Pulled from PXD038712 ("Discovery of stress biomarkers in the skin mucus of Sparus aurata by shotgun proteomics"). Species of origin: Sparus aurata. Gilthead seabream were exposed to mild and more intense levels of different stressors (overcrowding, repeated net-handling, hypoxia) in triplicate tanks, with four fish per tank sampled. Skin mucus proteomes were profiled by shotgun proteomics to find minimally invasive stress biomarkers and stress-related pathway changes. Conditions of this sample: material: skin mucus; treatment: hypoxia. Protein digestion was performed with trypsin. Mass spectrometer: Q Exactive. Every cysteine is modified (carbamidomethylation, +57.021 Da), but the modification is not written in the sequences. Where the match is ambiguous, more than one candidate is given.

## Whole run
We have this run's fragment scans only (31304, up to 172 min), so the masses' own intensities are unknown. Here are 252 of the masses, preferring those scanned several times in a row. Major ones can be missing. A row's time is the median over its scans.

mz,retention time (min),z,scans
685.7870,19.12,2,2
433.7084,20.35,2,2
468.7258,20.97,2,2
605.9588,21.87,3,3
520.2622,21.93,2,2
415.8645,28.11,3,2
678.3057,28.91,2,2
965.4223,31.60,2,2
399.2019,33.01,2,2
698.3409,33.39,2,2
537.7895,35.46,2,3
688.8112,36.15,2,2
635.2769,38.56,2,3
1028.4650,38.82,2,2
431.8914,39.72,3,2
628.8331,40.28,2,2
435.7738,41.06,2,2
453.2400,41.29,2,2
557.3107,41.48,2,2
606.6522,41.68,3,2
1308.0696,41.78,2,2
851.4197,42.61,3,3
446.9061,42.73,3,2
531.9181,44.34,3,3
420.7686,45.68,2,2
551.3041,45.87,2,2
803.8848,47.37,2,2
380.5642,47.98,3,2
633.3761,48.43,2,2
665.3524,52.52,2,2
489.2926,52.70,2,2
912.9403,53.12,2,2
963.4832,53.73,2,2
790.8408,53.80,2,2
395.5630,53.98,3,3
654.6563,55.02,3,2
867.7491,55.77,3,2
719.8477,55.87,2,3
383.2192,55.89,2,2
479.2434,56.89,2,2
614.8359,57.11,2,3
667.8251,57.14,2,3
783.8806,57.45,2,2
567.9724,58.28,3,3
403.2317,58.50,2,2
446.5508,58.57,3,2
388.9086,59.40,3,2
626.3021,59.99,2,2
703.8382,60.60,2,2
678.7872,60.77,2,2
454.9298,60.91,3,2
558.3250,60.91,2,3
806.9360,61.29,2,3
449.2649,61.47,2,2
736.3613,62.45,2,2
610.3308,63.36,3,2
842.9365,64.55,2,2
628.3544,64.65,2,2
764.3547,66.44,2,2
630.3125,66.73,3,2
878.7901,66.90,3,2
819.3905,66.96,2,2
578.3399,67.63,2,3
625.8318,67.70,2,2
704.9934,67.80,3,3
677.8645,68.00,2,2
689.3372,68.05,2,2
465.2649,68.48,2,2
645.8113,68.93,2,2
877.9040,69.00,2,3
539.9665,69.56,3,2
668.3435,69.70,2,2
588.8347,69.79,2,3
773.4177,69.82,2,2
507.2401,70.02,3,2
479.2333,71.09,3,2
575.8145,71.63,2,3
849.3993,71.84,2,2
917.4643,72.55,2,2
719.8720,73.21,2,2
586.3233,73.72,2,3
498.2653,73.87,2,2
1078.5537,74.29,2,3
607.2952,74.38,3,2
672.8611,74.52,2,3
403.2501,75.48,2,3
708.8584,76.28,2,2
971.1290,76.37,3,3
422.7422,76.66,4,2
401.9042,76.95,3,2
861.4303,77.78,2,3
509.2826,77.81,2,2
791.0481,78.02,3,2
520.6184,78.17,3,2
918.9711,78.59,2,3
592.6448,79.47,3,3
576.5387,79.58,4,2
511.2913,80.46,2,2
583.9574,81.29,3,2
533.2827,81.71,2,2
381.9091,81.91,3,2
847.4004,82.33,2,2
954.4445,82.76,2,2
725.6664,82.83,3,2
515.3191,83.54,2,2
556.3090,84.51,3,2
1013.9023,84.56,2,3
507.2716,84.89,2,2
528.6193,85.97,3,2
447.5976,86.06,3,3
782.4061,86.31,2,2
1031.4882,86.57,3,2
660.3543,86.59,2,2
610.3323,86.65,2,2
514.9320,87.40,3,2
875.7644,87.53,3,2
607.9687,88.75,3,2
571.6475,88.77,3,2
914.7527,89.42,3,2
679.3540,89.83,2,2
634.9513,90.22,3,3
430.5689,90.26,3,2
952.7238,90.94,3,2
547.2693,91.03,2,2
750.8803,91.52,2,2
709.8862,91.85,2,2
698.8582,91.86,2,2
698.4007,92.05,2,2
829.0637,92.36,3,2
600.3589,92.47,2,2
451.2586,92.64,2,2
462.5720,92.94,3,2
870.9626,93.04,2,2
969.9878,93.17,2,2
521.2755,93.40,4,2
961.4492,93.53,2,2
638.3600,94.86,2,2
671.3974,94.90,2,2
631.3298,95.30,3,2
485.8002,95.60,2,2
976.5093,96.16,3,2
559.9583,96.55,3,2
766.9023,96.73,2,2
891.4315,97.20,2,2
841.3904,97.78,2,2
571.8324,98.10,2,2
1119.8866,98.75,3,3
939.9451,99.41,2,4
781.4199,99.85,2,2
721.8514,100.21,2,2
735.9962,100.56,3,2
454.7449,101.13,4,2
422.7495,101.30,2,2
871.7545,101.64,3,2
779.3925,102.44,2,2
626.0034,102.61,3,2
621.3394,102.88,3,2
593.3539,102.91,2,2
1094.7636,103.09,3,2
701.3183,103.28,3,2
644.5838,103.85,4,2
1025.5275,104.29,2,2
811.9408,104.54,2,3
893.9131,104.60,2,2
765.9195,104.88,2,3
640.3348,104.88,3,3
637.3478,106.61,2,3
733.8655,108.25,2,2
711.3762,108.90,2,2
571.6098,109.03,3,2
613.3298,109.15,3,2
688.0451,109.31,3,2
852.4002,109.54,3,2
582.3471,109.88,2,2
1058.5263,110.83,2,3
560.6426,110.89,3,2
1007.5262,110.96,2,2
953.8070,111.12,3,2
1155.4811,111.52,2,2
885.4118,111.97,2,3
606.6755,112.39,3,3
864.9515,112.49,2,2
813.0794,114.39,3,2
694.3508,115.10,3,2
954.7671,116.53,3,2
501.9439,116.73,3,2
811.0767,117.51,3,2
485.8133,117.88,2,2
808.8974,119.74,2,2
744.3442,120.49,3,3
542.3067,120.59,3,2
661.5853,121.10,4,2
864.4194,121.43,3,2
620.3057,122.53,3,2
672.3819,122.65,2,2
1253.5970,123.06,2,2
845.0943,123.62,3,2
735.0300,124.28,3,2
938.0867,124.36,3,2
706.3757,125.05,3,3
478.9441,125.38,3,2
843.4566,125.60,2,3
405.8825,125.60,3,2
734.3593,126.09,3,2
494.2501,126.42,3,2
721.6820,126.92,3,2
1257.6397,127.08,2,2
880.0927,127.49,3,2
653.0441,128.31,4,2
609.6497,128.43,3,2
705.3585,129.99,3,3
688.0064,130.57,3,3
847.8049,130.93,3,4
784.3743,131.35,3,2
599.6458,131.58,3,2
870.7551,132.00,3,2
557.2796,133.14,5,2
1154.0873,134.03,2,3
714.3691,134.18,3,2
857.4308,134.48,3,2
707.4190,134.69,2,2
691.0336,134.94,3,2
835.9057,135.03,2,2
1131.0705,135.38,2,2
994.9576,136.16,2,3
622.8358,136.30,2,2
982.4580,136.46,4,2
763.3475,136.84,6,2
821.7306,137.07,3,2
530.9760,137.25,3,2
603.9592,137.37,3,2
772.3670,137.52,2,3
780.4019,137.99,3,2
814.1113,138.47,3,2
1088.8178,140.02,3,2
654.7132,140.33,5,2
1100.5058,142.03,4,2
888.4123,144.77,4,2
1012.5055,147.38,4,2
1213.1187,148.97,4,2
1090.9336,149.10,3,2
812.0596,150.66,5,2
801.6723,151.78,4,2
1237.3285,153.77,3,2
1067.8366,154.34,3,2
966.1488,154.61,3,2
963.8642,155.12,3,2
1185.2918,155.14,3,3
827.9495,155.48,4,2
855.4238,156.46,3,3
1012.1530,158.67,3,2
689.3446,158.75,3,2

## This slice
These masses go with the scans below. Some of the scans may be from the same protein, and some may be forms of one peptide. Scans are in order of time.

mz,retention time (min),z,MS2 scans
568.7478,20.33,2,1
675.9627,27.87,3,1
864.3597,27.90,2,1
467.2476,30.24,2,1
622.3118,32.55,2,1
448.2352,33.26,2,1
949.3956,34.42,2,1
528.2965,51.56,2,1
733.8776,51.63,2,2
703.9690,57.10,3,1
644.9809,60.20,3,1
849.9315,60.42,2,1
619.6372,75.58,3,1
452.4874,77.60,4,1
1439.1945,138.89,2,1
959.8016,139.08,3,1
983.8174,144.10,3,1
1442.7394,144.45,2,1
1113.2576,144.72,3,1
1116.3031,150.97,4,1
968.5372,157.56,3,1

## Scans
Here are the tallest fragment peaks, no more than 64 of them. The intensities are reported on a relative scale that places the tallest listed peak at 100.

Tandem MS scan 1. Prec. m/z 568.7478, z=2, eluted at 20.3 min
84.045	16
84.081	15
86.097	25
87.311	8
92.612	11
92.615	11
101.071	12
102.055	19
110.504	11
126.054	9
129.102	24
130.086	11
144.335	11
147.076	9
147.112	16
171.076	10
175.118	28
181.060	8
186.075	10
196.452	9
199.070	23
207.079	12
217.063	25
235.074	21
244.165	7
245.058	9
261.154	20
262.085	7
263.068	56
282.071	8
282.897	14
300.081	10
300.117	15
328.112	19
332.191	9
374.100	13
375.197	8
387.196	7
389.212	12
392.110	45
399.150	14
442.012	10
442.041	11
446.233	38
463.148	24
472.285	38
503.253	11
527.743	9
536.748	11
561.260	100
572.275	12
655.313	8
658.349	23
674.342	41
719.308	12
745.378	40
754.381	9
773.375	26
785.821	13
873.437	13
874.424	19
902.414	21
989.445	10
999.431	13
Proposed sequence: M[Oxidation]SEDGEPTVR - 0.99
Source protein: Uncharacterized protein (ppp4r1l, A0A671U3J2)
Fragment matches: y4 (472.285) | y1 (175.118) | y7 (773.375) | b2-H2O (217.063) | y6 (658.349) | y8 (902.414) | b2 (235.074) | imm. E (102.055) | imm. E-H2O (84.045) | b3-CH4SO (300.117) | a2 (207.079) | p-CH4SO 2+ (536.748) | y9 (989.445) | b2-CH4SO (171.076)

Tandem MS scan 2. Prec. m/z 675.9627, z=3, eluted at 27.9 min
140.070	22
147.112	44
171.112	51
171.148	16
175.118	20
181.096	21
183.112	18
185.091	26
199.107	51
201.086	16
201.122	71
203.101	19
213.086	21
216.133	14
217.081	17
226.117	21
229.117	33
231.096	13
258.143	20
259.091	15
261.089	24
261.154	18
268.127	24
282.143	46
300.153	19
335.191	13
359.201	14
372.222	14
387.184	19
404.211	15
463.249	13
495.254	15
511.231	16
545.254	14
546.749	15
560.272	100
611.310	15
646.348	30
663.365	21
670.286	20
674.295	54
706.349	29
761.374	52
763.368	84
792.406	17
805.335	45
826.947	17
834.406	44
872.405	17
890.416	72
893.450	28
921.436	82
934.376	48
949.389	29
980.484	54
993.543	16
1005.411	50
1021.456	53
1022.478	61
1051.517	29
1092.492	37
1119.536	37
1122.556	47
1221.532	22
Proposed sequence: KSEAEEMEAMEDNKQEK - 0.99
Source protein: Heat shock protein 4a (HSPA4, A0A671TS23)
Fragment matches: y7 (890.416) | b6 (674.295) | y8 (1021.456) | y6 (761.374) | b2-NH3 (199.107) | b9 (1005.411) | b8 (934.376) | b7 (805.335) | y1 (147.112) | y9 (1092.492) | y5 (646.348) | y16 2+ (949.389) | y10 (1221.532) | p-NH3 3+ (670.286) | y2-H2O (258.143) | y3-NH3 (387.184) | y7-H2O (872.405) | y8 2+ (511.231) | y3 (404.211) | y9 2+ (546.749) | b2 (216.133) | b5 (545.254)

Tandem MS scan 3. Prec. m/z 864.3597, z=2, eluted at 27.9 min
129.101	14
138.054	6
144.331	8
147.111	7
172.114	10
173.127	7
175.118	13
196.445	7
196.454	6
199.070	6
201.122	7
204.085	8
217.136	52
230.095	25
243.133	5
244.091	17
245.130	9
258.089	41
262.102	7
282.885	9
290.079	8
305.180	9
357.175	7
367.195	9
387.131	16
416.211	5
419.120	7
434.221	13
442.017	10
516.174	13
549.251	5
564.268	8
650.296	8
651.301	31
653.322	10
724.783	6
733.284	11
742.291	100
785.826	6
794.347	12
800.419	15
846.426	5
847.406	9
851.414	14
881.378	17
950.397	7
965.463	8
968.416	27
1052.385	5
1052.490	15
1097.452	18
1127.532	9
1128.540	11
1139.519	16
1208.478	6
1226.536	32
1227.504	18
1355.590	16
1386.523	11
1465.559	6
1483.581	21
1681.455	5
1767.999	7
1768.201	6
Proposed sequence: MIPCEESSGSTDEGTK - 0.99
Source protein: Poly [ADP-ribose] polymerase (A0A671UNU5)
Fragment matches: y14 2+ (742.291) | a2 (217.136) | y10 (968.416) | y14 (1483.581) | y11 (1097.452) | y9 (881.378) | int. PCE (387.131) | y1-H2O (129.101) | y4 (434.221) | int. PCEE (516.174) | y8 (794.347) | y13 (1386.523) | y14-H2O 2+ (733.284) | b2 (245.130) | y3 (305.180) | y6 (650.296) | y1 (147.111) | int. CEE (419.120) | y10-H2O (950.397) | y12-H2O (1208.478) | y14-H2O (1465.559) | y5 (549.251) | y4-H2O (416.211)

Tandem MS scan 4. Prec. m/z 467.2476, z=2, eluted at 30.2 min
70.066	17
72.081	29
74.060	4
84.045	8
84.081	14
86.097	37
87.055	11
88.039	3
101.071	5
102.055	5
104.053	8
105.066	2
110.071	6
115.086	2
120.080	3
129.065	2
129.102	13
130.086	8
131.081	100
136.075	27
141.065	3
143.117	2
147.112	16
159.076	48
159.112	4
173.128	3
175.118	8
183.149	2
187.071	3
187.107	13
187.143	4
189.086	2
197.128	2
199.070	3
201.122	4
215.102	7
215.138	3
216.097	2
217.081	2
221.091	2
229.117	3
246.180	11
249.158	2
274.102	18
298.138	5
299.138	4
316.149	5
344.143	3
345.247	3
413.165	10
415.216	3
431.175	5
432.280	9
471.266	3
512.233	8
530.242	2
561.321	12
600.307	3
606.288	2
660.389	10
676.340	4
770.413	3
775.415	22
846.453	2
Proposed sequence: SADVESVVK - 0.99
Source protein: L-glutamate gamma-semialdehyde dehydrogenase (ALDH4A1, A0A671VPN3)
Fragment matches: a2 (131.081) | b2 (159.076) | imm. V (72.081) | y7 (775.415) | b3 (274.102) | y1 (147.112) | imm. K-NH3 (84.081) | int. SV (187.107) | y1-H2O (129.102) | y5 (561.321) | y2 (246.180) | y6 (660.389) | y4 (432.280) | imm. E-H2O (84.045) | y1-NH3 (130.086) | int. DV (215.102) | int. VES-H2O (298.138) | imm. E (102.055) | int. DVES (431.175) | int. VES (316.149) | int. VE-CO (201.122) | int. SV-CO (159.112) | int. DVE (344.143) | imm. D (88.039) | y3 (345.247) | y8-NH3 2+ (415.216) | b2-H2O (141.065) | int. VE (229.117) | int. AD (187.071) | int. ES-H2O (199.070) | int. ES (217.081) | int. ES-CO (189.086) | y8 (846.453)

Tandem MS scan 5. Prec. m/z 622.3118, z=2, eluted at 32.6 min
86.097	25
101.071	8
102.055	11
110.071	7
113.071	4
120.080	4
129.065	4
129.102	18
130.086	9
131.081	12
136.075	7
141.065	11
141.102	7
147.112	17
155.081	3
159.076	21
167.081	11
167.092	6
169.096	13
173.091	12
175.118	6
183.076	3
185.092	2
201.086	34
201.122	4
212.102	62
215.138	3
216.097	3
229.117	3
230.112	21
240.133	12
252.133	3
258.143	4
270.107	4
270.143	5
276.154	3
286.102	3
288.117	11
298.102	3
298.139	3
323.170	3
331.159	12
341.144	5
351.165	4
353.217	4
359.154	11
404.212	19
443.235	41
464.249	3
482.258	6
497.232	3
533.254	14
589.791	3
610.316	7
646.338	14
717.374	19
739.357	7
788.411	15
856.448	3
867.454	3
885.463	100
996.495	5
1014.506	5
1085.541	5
Proposed sequence: ASAEPAALEGAEK - 0.99
Source protein: Cytochrome c oxidase copper chaperone (LOC115588595, A0A671UER7)
Fragment matches: y9 (885.463) | b3-H2O (212.102) | y9 2+ (443.235) | int. AE (201.086) | imm. L/I (86.097) | b2 (159.076) | b3 (230.112) | y7 (717.374) | y4 (404.212) | y1-H2O (129.102) | y1 (147.112) | y8 (788.411) | y5 (533.254) | y6 (646.338) | int. PA (169.096) | a4 (331.159) | a2 (131.081) | int. AE-CO (173.091) | int. PAA (240.133) | int. SAE (288.117) | b2-H2O (141.065) | b4 (359.154) | imm. E (102.055) | y1-NH3 (130.086) | int. GA-CO (101.071) | int. PA-CO (141.102) | int. PAALE (482.258) | y10 (1014.506) | y11 (1085.541) | b4-H2O (341.144) | y10-H2O (996.495) | int. PAAL (353.217) | int. GA (129.065) | int. SAE-H2O (270.107) | y2-H2O (258.143) | y2 (276.154) | y9-H2O (867.454) | int. AE-H2O (183.076) | int. AEP (298.139)

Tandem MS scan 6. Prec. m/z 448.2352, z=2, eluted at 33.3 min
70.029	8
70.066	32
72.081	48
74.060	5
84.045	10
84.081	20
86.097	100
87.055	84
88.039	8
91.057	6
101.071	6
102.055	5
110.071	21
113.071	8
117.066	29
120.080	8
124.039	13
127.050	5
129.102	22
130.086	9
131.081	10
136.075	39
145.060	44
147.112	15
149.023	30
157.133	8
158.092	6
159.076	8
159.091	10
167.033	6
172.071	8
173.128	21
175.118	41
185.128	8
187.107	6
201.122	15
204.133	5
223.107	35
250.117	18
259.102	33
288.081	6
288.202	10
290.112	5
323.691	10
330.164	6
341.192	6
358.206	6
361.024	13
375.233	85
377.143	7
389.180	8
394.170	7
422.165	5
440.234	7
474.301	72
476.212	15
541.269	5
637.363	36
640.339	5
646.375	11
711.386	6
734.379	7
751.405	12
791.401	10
Proposed sequence: SGNYVSLR - 0.99
Source protein: B30.2/SPRY domain-containing protein (LOC115570588, A0A671Y6K9)
Fragment matches: imm. L/I (86.097) | y3 (375.233) | imm. N (87.055) | y4 (474.301) | imm. V (72.081) | b2 (145.060) | y1 (175.118) | imm. Y (136.075) | y5 (637.363) | b3 (259.102) | a2 (117.066) | int. SL-CO (173.128) | int. SL (201.122) | y6 (751.405) | y2 (288.202) | y7-NH3 (791.401) | int. GN (172.071) | a4 (394.170) | y6-NH3 (734.379) | y1-NH3 (158.092) | int. VS (187.107) | y3-NH3 (358.206) | b4 (422.165) | b2-H2O (127.050)

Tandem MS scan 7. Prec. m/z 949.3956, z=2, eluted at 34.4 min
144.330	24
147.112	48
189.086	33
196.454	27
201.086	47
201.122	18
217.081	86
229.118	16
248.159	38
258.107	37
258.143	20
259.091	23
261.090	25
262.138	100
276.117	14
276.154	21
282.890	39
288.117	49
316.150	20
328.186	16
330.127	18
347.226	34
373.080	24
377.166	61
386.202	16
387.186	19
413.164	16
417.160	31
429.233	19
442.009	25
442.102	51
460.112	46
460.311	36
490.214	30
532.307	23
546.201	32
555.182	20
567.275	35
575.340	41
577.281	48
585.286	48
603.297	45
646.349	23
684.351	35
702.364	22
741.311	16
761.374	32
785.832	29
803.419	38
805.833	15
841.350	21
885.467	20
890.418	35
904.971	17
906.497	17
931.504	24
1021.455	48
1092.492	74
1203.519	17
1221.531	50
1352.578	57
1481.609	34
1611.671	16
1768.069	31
Compared with scan 2, the neutral mass is about 128.09 Da lighter. Recurring here: that scan's y1, y5, y6, y7, y8, y9 and y10. Moved by the same mass: that scan's b5 to 417.160 (b4 here), b6 to 546.201 (b5 here).
Proposed sequence: SEAEEMEAMEDNKQEK - 0.99
Source protein: Heat shock protein 4a (HSPA4, A0A671TS23)
Fragment matches: b2 (217.081) | y9 (1092.492) | y11 (1352.578) | y10 (1221.531) | b3 (288.117) | y8 (1021.455) | y1 (147.112) | y7 (890.418) | y12 (1481.609) | a2 (189.086) | b5 (546.201) | y6 (761.374) | b4 (417.160) | y4 (532.307) | y5 (646.349) | y14 2+ (841.350) | y2 (276.154) | y2-H2O (258.143) | y3-NH3 (387.186) | int. EAE (330.127) | y10-H2O (1203.519) | y3-H2O (386.202) | y12 2+ (741.311) | y13 2+ (805.833)

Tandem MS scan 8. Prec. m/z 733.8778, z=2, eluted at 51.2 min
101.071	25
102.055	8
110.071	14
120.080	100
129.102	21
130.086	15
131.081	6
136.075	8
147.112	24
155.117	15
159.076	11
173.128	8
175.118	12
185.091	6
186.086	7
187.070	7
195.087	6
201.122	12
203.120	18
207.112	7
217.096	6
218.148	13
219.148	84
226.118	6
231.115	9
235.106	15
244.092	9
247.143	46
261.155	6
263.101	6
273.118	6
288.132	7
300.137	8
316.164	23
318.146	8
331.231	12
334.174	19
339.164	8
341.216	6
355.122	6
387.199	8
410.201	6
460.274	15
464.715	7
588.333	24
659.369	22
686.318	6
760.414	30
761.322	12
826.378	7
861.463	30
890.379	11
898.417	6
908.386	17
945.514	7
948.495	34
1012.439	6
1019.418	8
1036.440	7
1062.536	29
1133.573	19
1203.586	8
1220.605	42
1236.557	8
Proposed sequence: VFSANSTTAGAELAK - 0.99
Source protein: a variant or close relative of Phosphoribosyl pyrophosphate synthetase associated protein 1 (PRPSAP1, A0A671YLQ3)
Fragment matches: imm. F (120.080) | a2 (219.148) | b2 (247.143) | y13 (1220.605) | y10 (948.495) | y8 (760.414) | y9 (861.463) | y11 (1062.536) | y6 (588.333) | y1 (147.112) | b3-H2O (316.164) | y7 (659.369) | y1-H2O (129.102) | y12 (1133.573) | b3 (334.174) | y1-NH3 (130.086) | y4 (460.274) | int. FS (235.106) | y2 (218.148) | y3 (331.231) | y2-NH3 (201.122) | int. SA (159.076) | b4-H2O (387.199) | imm. E (102.055) | y13-NH3 (1203.586) | int. AN (186.086) | int. FS-CO (207.112) | int. FS-H2O (217.096) | int. SAN (273.118) | int. SA-CO (131.081)

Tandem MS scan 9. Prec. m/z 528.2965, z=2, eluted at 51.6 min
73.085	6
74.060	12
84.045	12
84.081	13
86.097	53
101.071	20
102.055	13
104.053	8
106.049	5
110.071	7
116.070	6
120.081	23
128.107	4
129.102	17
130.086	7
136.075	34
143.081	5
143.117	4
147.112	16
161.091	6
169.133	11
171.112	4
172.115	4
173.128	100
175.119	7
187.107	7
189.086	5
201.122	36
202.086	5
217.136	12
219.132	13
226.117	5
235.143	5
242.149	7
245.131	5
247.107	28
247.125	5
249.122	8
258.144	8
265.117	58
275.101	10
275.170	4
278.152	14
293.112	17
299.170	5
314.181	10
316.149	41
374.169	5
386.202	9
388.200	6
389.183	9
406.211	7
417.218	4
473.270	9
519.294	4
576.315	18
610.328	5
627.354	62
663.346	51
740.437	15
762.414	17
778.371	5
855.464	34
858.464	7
Proposed sequence: TVDLPIQNR - 0.99
Source protein: Heat shock protein 4a (HSPA4, A0A671TS23)
Fragment matches: a2 (173.128) | y5 (627.354) | imm. L/I (86.097) | b3 (316.149) | b2 (201.122) | y7 (855.464) | imm. Q (101.071) | y6 (740.437) | imm. Q-NH3 (84.045) | a1 (74.060) | y5 2+ (314.181) | y1 (175.119) | y5-NH3 (610.328) | y3 (417.218)

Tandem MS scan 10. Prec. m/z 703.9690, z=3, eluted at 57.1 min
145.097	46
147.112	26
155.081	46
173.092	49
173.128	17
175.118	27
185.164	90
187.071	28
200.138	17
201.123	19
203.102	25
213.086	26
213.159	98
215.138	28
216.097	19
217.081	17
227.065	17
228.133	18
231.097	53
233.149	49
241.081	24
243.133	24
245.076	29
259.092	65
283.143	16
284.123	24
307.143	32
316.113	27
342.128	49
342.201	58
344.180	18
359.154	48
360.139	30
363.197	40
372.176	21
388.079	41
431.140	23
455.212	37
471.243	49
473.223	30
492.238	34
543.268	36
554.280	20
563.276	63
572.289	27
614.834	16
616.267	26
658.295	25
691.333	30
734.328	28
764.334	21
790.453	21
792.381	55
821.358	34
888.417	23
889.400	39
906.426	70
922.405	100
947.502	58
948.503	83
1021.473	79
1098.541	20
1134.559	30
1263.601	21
Proposed sequence: ATEDEDGEEIVTYDHVCK - 0.99
Source protein: Protein Churchill (CHURC1, A0A671VV64)
Fragment matches: y7 (922.405) | y8 (1021.473) | int. EIV (342.201) | int. EEIV (471.243) | b2 (173.092) | b2-H2O (155.081) | a2 (145.097) | y4 (543.268) | y6 (821.358) | y2 (307.143) | y9 (1134.559) | int. GEE (316.113) | y1 (147.112) | y5 (658.295) | b3-H2O (284.123) | int. EDGE (431.140) | y10 (1263.601) | int. EEI (372.176)

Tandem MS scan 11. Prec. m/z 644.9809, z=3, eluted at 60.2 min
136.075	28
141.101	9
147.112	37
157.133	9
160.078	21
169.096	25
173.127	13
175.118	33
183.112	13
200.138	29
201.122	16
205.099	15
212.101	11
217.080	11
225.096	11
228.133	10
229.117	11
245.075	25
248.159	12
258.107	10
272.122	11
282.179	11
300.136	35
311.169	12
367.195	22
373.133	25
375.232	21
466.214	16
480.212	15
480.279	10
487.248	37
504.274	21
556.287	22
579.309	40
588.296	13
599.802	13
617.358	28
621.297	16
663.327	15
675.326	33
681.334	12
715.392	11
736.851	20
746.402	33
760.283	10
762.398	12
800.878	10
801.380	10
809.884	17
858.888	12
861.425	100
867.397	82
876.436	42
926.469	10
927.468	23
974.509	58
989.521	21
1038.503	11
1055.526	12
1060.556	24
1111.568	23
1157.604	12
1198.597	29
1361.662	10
Proposed sequence: AKDEQYSHLDELEVTR - 0.99
Source protein: Heat shock protein 4a (HSPA4, A0A671TS23)
Fragment matches: y7 (861.425) | y14 2+ (867.397) | y8 (974.509) | y4-NH3 (487.248) | y1 (175.118) | y6 (746.402) | y10 (1198.597) | b2 (200.138) | y5 (617.358) | imm. Y (136.075) | int. DE (245.075) | int. DEQ (373.133) | y9 (1111.568) | y9 2+ (556.287) | y4 (504.274) | y3 (375.232) | y12-NH3 2+ (736.851) | y13 2+ (809.884) | int. VT (201.122) | y15 3+ (621.297) | b8 2+ (480.212) | int. VT-CO (173.127) | b2-NH3 (183.112) | y10 2+ (599.802) | y14-NH3 2+ (858.888) | y11 2+ (681.334) | int. DE-CO (217.080) | int. SH (225.096) | int. LD (229.117) | y13-H2O 2+ 13C (801.380) | y11 (1361.662) | int. EQ (258.107) | y13-H2O 2+ (800.878)

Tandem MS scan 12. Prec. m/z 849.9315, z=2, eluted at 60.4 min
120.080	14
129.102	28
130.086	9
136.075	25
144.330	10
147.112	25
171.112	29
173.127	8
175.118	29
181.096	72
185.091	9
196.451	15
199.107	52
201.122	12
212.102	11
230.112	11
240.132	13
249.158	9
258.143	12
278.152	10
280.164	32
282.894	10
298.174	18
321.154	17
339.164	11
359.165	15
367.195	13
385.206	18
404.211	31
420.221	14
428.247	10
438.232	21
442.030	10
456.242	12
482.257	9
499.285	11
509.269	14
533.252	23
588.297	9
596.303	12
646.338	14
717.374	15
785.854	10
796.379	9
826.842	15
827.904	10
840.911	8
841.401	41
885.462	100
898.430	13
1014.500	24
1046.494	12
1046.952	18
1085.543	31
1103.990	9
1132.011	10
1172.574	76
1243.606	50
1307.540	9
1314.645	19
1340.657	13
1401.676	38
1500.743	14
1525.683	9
Compared with scan 5, the neutral mass is about 455.24 Da heavier. Recurring here: scan 5's y1, y4, y5, y6, y7, y9, y10 and y11.
Proposed sequence: PTVSAASAEPAALEGAEK - 0.99
Source protein: Cytochrome c oxidase copper chaperone (LOC115588595, A0A671UER7)
Fragment matches: y9 (885.462) | y12 (1172.574) | b2-H2O (181.096) | b2 (199.107) | y13 (1243.606) | y15 (1401.676) | b3-H2O (280.164) | y11 (1085.543) | y4 (404.211) | a2 (171.112) | y1-H2O (129.102) | y1 (147.112) | y10 (1014.500) | y5 (533.252) | b5-H2O (438.232) | y14 (1314.645) | b4 (385.206) | b3 (298.174) | y7 (717.374) | y16 (1500.743) | y6 (646.338) | b6-H2O (509.269) | b4-H2O (367.195) | int. PAA (240.132) | b5 (456.242) | b7-H2O (596.303) | int. TV (201.122) | y2-H2O (258.143) | int. SAA (230.112) | int. SAA-H2O (212.102) | a5 (428.247) | y1-NH3 (130.086) | int. PAALE (482.257) | b9-H2O (796.379) | int. TV-CO (173.127)

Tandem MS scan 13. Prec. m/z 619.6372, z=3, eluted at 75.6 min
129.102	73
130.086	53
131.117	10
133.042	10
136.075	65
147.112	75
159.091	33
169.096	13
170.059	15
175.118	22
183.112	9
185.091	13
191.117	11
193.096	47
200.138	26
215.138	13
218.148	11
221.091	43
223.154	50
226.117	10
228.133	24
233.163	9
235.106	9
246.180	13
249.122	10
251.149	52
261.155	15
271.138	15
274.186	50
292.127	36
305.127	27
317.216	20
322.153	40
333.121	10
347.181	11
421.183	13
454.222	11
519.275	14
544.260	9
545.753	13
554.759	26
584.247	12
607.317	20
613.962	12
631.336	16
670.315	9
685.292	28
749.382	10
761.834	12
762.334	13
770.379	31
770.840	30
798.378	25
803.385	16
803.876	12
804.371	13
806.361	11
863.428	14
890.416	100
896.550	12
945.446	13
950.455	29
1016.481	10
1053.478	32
Proposed sequence: HLNLEYHSNMVSDAVK - 0.99
Source protein: Isocitrate dehydrogenase [NAD] subunit, mitochondrial (IDH3B, A0A671UD41)
Fragment matches: b7-NH3 (890.416) | y1 (147.112) | y1-H2O (129.102) | imm. Y (136.075) | y1-NH3 (130.086) | b2 (251.149) | a2 (223.154) | b6 (770.379) | b13 2+ (770.840) | y9 (950.455) | int. LN-CO (200.138) | b9 2+ (554.759) | int. LN (228.133) | b5 (607.317) | y3 (317.216) | y8 (863.428) | y5 (519.275) | b13-NH3 2+ (762.334) | y2 (246.180) | y14 2+ 13C (804.371) | b9-H2O 2+ (545.753) | p-NH3 3+ (613.962) | b13-H2O 2+ (761.834) | y14 2+ (803.876) | b3-H2O (347.181) | b14 2+ (806.361) | b7 2+ (454.222) | int. SNM (333.121) | y7 (749.382) | y10 2+ (544.260)

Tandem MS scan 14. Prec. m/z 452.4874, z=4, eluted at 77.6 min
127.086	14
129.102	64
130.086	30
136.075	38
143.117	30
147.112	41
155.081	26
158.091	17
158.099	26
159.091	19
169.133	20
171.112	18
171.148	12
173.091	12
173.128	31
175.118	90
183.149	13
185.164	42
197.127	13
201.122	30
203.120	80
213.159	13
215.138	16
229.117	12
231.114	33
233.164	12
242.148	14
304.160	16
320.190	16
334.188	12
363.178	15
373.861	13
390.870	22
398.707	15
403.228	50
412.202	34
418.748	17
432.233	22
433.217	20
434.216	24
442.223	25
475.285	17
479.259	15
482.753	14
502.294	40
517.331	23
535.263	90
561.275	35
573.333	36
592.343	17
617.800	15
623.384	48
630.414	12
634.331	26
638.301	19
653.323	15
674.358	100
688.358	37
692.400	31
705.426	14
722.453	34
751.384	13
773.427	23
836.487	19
Proposed sequence: unidentified

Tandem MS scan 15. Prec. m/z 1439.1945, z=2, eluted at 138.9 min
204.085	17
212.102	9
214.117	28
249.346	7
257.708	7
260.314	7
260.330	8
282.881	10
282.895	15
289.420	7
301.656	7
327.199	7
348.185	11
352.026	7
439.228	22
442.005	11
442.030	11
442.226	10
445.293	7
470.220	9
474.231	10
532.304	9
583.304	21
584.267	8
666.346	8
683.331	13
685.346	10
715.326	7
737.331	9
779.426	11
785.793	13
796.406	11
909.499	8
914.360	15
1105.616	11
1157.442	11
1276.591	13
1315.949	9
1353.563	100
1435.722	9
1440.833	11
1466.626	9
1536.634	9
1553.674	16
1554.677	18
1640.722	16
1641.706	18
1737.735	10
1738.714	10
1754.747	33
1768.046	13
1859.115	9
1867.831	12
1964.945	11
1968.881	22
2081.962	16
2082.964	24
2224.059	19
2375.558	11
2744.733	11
Proposed sequence: VNIPDSGILTINSSLPVNECAEDYTR - 0.98
Source protein: 6-phosphogluconolactonase (PGLS, A0A671XR35)
Fragment matches: y11 (1353.563) | y15 (1754.747) | b2 (214.117) | y18 13C (2082.964) | y3 (439.228) | y17 (1968.881) | int. PDSGIL (583.304) | y13 13C (1554.677) | y13 (1553.674) | y18 (2081.962) | y7 (914.360) | b7 (683.331) | y16 (1867.831) | y9 (1157.442) | b8 (796.406) | b11-H2O (1105.616) | y15-NH3 (1737.735) | int. PDSGI (470.220) | b9 (909.499) | b3 (327.199)

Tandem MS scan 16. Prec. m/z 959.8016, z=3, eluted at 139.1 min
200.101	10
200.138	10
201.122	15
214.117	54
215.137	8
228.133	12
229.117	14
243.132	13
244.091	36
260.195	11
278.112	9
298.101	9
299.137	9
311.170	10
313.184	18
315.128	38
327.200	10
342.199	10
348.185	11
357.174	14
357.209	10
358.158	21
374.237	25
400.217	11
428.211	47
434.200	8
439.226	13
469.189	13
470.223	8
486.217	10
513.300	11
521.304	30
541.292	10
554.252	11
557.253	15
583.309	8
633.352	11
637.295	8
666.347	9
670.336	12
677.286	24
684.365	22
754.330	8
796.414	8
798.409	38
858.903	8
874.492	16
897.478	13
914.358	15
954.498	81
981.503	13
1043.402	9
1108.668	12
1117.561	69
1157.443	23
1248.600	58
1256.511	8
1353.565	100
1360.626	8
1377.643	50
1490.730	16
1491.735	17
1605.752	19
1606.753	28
The same neutral mass as scan 15, in a different charge state and at about the same time. The peaks in common include that scan's b2, b3, b8, y3, y7, y9 and y11.
Proposed sequence: VNIPDSGILTINSSLPVNECAEDYTR - 0.90
Source protein: 6-phosphogluconolactonase (PGLS, A0A671XR35)
Fragment matches: y11 (1353.565) | b2 (214.117) | y11 2+ (677.286) | y9 (1157.443) | y7 (914.358) | y3 (439.226) | y4 (554.252) | int. PVN (311.170) | b3 (327.200) | y8 (1043.402) | y6 (754.330) | b8 (796.414) | y10 (1256.511) | int. PDSGI (470.223)

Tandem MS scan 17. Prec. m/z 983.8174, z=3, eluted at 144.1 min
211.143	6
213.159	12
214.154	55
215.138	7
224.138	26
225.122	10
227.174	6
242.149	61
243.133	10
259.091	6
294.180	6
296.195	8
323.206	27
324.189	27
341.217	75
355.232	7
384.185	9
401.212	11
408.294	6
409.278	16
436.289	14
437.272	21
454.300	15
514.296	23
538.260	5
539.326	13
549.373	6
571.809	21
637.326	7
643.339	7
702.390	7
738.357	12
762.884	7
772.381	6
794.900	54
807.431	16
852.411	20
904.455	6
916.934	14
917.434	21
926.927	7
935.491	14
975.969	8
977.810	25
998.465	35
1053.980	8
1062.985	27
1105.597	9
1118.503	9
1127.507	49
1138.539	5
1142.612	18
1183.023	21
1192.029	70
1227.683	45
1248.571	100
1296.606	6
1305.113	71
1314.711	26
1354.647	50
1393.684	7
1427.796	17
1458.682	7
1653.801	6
Proposed sequence: QLVILEEEYEDISMDTLREELPER - 0.99
Source protein: Glia maturation factor (gmfg, A0A671UPP9)
Fragment matches: y20 2+ (1248.571) | b3 (341.217) | y21 2+ (1305.113) | y19 2+ (1192.029) | b2 (242.149) | a2 (214.154) | y13 2+ (794.900) | y22 2+ (1354.647) | y18 2+ (1127.507) | y16 2+ (998.465) | y17 2+ (1062.985) | b3-NH3 (324.189) | b3-H2O (323.206) | b2-H2O (224.138) | p-H2O 3+ (977.810) | y4 (514.296) | b4-NH3 (437.272) | y9 2+ (571.809) | y15 2+ 13C (917.434) | y19-H2O 2+ (1183.023) | y14 2+ (852.411) | y9 (1142.612) | b4 (454.300) | b4-H2O (436.289) | y15 2+ (916.934) | y12 2+ (738.357) | int. LV (213.159) | y3 (401.212) | b2-NH3 (225.122) | int. LE (243.133) | y3-NH3 (384.185) | y18-H2O 2+ (1118.503) | y17-H2O 2+ (1053.980) | y5 (643.339) | int. TL (215.138) | y12-NH3 (1458.682) | y21-NH3 2+ (1296.606) | y6 (772.381) | int. EE (259.091) | b5-H2O (549.373) | int. IL (227.174)
Another precursor seems to contribute: LPPDYQAAHHEFALNFNPTNPYCQGIQGIVEAYR/4 at m/z 983.47, with b2 (211.143) | y4 (538.260) | y5 (637.326) | y7 (807.431) | y8 (935.491) | y10 (1105.597) | y12 (1393.684) | y14 (1653.801)

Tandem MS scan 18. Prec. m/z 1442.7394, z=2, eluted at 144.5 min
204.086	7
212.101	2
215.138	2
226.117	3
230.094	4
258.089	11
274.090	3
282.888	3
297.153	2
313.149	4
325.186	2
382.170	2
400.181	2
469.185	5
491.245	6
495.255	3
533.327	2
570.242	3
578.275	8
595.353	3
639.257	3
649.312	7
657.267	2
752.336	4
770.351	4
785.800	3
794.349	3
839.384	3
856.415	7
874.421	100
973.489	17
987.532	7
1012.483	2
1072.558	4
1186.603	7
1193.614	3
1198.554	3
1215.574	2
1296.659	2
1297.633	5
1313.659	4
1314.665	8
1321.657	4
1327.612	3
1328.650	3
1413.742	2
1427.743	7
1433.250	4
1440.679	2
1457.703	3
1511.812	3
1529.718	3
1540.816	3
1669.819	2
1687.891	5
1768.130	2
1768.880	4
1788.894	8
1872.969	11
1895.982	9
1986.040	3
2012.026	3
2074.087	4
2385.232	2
Proposed sequence: ELPCPNTSIGQFLIQNVVPQASGESAK - 0.90
Source protein: Heat shock protein 4a (HSPA4, A0A671TS23)
Fragment matches: y9 (874.421) | y10 (973.489) | int. PC (258.089) | y18 (1872.969) | y6 (578.275) | y13 (1314.665) | y9-H2O (856.415) | y7 (649.312) | y14 (1427.743) | y12 (1186.603) | y5 (491.245) | int. PCPN (469.185) | y13-NH3 (1297.633) | y16 (1687.891) | int. PC-CO (230.094) | y25 2+ (1321.657) | int. PNT (313.149) | y11 (1072.558) | y15 (1540.816) | int. PQ (226.117) | b13 (1457.703) | b7-H2O (794.349) | y19 (1986.040) | y13-H2O (1296.659) | int. PCPNTS (657.267) | int. VPQ (325.186) | y23 (2385.232) | int. PNTS (400.181) | int. PQA (297.153) | b13-NH3 (1440.679) | a2 (215.138) | int. PN (212.101)

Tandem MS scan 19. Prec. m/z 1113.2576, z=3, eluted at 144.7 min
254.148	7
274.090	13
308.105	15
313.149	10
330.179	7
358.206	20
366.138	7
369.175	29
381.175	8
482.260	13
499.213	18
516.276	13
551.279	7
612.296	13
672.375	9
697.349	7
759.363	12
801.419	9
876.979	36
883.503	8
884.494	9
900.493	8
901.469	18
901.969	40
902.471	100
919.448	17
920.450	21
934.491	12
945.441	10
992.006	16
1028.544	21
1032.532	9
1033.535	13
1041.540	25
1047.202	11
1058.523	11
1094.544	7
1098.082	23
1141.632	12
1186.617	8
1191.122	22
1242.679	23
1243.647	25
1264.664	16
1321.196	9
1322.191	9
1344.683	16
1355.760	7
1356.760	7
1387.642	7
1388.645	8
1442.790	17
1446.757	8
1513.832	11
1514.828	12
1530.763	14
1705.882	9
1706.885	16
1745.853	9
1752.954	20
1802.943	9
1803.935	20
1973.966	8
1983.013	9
Proposed sequence: VVPTNGELFWLVDDPAAASLTIQVERPGSGAK - 0.99
Source protein: 6-phosphogluconolactonase (PGLS, A0A671XR35)
Fragment matches: y18 2+ (876.979) | y21 2+ (1041.540) | y22 2+ (1098.082) | y12 (1242.679) | y23 2+ (1191.122) | y10 (1028.544) | y18 (1752.954) | int. PTNGE (499.213) | y14 (1442.790) | y20 2+ (992.006) | y24 2+ (1264.664) | int. PTNGEL (612.296) | y6 (516.276) | y19 2+ (934.491) | y15 13C (1514.828) | y11 (1141.632) | y15 (1513.832) | y30 3+ (1047.202) | int. PTN (313.149) | y7 (672.375) | y25 2+ (1321.196) | y8 (801.419) | y21-H2O 2+ (1032.532) | y9 (900.493) | b7 (697.349) | b6-NH3 (551.279)

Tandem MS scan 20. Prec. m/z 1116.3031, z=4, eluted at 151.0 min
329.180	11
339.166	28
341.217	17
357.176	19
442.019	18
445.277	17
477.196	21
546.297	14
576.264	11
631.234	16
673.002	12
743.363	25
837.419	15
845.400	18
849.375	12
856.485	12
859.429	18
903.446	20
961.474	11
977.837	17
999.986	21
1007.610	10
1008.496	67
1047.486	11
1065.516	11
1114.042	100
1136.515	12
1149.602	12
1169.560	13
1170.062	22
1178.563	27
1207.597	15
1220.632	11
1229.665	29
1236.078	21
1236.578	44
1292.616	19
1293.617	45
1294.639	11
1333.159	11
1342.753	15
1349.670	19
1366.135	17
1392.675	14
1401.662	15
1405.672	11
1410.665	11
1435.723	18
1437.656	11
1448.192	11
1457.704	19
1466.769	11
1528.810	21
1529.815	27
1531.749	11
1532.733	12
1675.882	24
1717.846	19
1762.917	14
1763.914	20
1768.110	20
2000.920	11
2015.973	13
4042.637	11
Proposed sequence: WSPTYDVSSILTSIQSLLDEPNPNSPANSQAAQLYQENKR - 0.90
Source protein: E2 ubiquitin-conjugating enzyme (UBE2A, A0A671X7L5)
Fragment matches: y20 2+ (1114.042) | y18 2+ (1008.496) | y22 2+ 13C (1236.578) | y21 2+ (1178.563) | y21-H2O 2+ 13C (1170.062) | int. PTYD (477.196) | y18-NH3 2+ (999.986) | y22 2+ (1236.078) | y15 (1717.846) | y23 2+ (1292.616) | y15 2+ (859.429) | y12 (1435.723) | y6 (837.419) | y25 2+ (1392.675) | y4 (546.297) | y21-H2O 2+ (1169.560) | y18 (2015.973) | y9 (1149.602) | b10 (1136.515) | b7 (849.375) | int. SIQ (329.180) | int. PTYDV (576.264) | y10 (1220.632) | y19 2+ (1065.516) | y26-NH3 2+ (1448.192) | y13-H2O (1531.749)

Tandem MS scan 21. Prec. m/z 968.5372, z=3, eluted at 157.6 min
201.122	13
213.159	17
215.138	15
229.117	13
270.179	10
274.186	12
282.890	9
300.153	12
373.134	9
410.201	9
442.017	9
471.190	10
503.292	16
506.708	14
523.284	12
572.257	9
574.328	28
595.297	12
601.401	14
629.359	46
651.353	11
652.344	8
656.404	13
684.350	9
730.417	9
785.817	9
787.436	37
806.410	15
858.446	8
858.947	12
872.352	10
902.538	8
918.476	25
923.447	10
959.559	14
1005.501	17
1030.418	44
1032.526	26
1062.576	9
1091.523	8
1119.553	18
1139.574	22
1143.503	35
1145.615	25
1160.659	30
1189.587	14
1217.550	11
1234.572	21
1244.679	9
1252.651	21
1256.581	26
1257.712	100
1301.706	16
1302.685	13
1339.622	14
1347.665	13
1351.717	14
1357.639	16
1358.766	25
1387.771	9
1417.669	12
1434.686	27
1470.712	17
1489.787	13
Proposed sequence: GELGGKFETLIVGLMTPPLAYDVTLLR - 0.90
Source protein: Annexin (ANXA5, A0A671YXJ0)
Fragment matches: y11 (1257.712) | y11 2+ (629.359) | y10 (1160.659) | b10 (1032.526) | y12 (1358.766) | b11 (1145.615) | b13 (1301.706) | y5 (601.401) | y13 (1489.787) | b3 (300.153) | b13 2+ (651.353) | int. IVG (270.179) | b12 (1244.679)

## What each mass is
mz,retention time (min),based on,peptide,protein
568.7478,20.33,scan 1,M[Oxidation]SEDGEPTVR,ppp4r1l
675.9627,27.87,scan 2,KSEAEEMEAMEDNKQEK,HSPA4
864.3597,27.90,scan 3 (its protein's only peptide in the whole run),MIPCEESSGSTDEGTK,Poly [ADP-ribose] polymerase (A0A671UNU5) (rests on one peptide)
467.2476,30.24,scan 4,SADVESVVK,ALDH4A1
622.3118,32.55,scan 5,ASAEPAALEGAEK,Cytochrome c oxidase copper chaperone (A0A671UER7)
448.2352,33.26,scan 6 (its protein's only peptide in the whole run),SGNYVSLR,B30.2/SPRY domain-containing protein (A0A671Y6K9) (rests on one peptide)
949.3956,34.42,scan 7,SEAEEMEAMEDNKQEK,HSPA4
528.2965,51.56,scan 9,TVDLPIQNR,HSPA4
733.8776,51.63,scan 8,VFSANSTTAGAELAK,a variant or close relative of PRPSAP1
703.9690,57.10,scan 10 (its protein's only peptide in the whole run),ATEDEDGEEIVTYDHVCK,CHURC1 (rests on one peptide)
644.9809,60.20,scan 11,AKDEQYSHLDELEVTR,HSPA4
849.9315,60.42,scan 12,PTVSAASAEPAALEGAEK,Cytochrome c oxidase copper chaperone (A0A671UER7)
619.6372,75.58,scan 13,HLNLEYHSNMVSDAVK,IDH3B
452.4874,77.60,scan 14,unknown,-
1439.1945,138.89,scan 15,VNIPDSGILTINSSLPVNECAEDYTR,PGLS
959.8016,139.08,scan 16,VNIPDSGILTINSSLPVNECAEDYTR,PGLS
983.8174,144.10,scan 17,QLVILEEEYEDISMDTLREELPER,gmfg
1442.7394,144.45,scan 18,ELPCPNTSIGQFLIQNVVPQASGESAK,HSPA4
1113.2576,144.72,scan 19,VVPTNGELFWLVDDPAAASLTIQVERPGSGAK,PGLS
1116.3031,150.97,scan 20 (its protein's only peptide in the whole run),WSPTYDVSSILTSIQSLLDEPNPNSPANSQAAQLYQENKR,UBE2A (rests on one peptide)
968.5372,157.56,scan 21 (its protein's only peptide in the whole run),GELGGKFETLIVGLMTPPLAYDVTLLR,ANXA5 (rests on one peptide)

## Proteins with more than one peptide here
- Scans 2, 7, 9, 11 and 18: 5 peptides of Heat shock protein 4a (HSPA4, A0A671TS23). These scans cover residues 451-477, 541-557, 574-582 and 716-731 of its 837 residues.
- Scans 5 and 12: 2 peptides of Cytochrome c oxidase copper chaperone (LOC115588595, A0A671UER7). These scans cover residues 117-134 of its 180 residues.
- Scans 15, 16 and 19: 2 peptides of 6-phosphogluconolactonase (PGLS, A0A671XR35). These scans cover residues 95-120 and 221-252 of its 253 residues.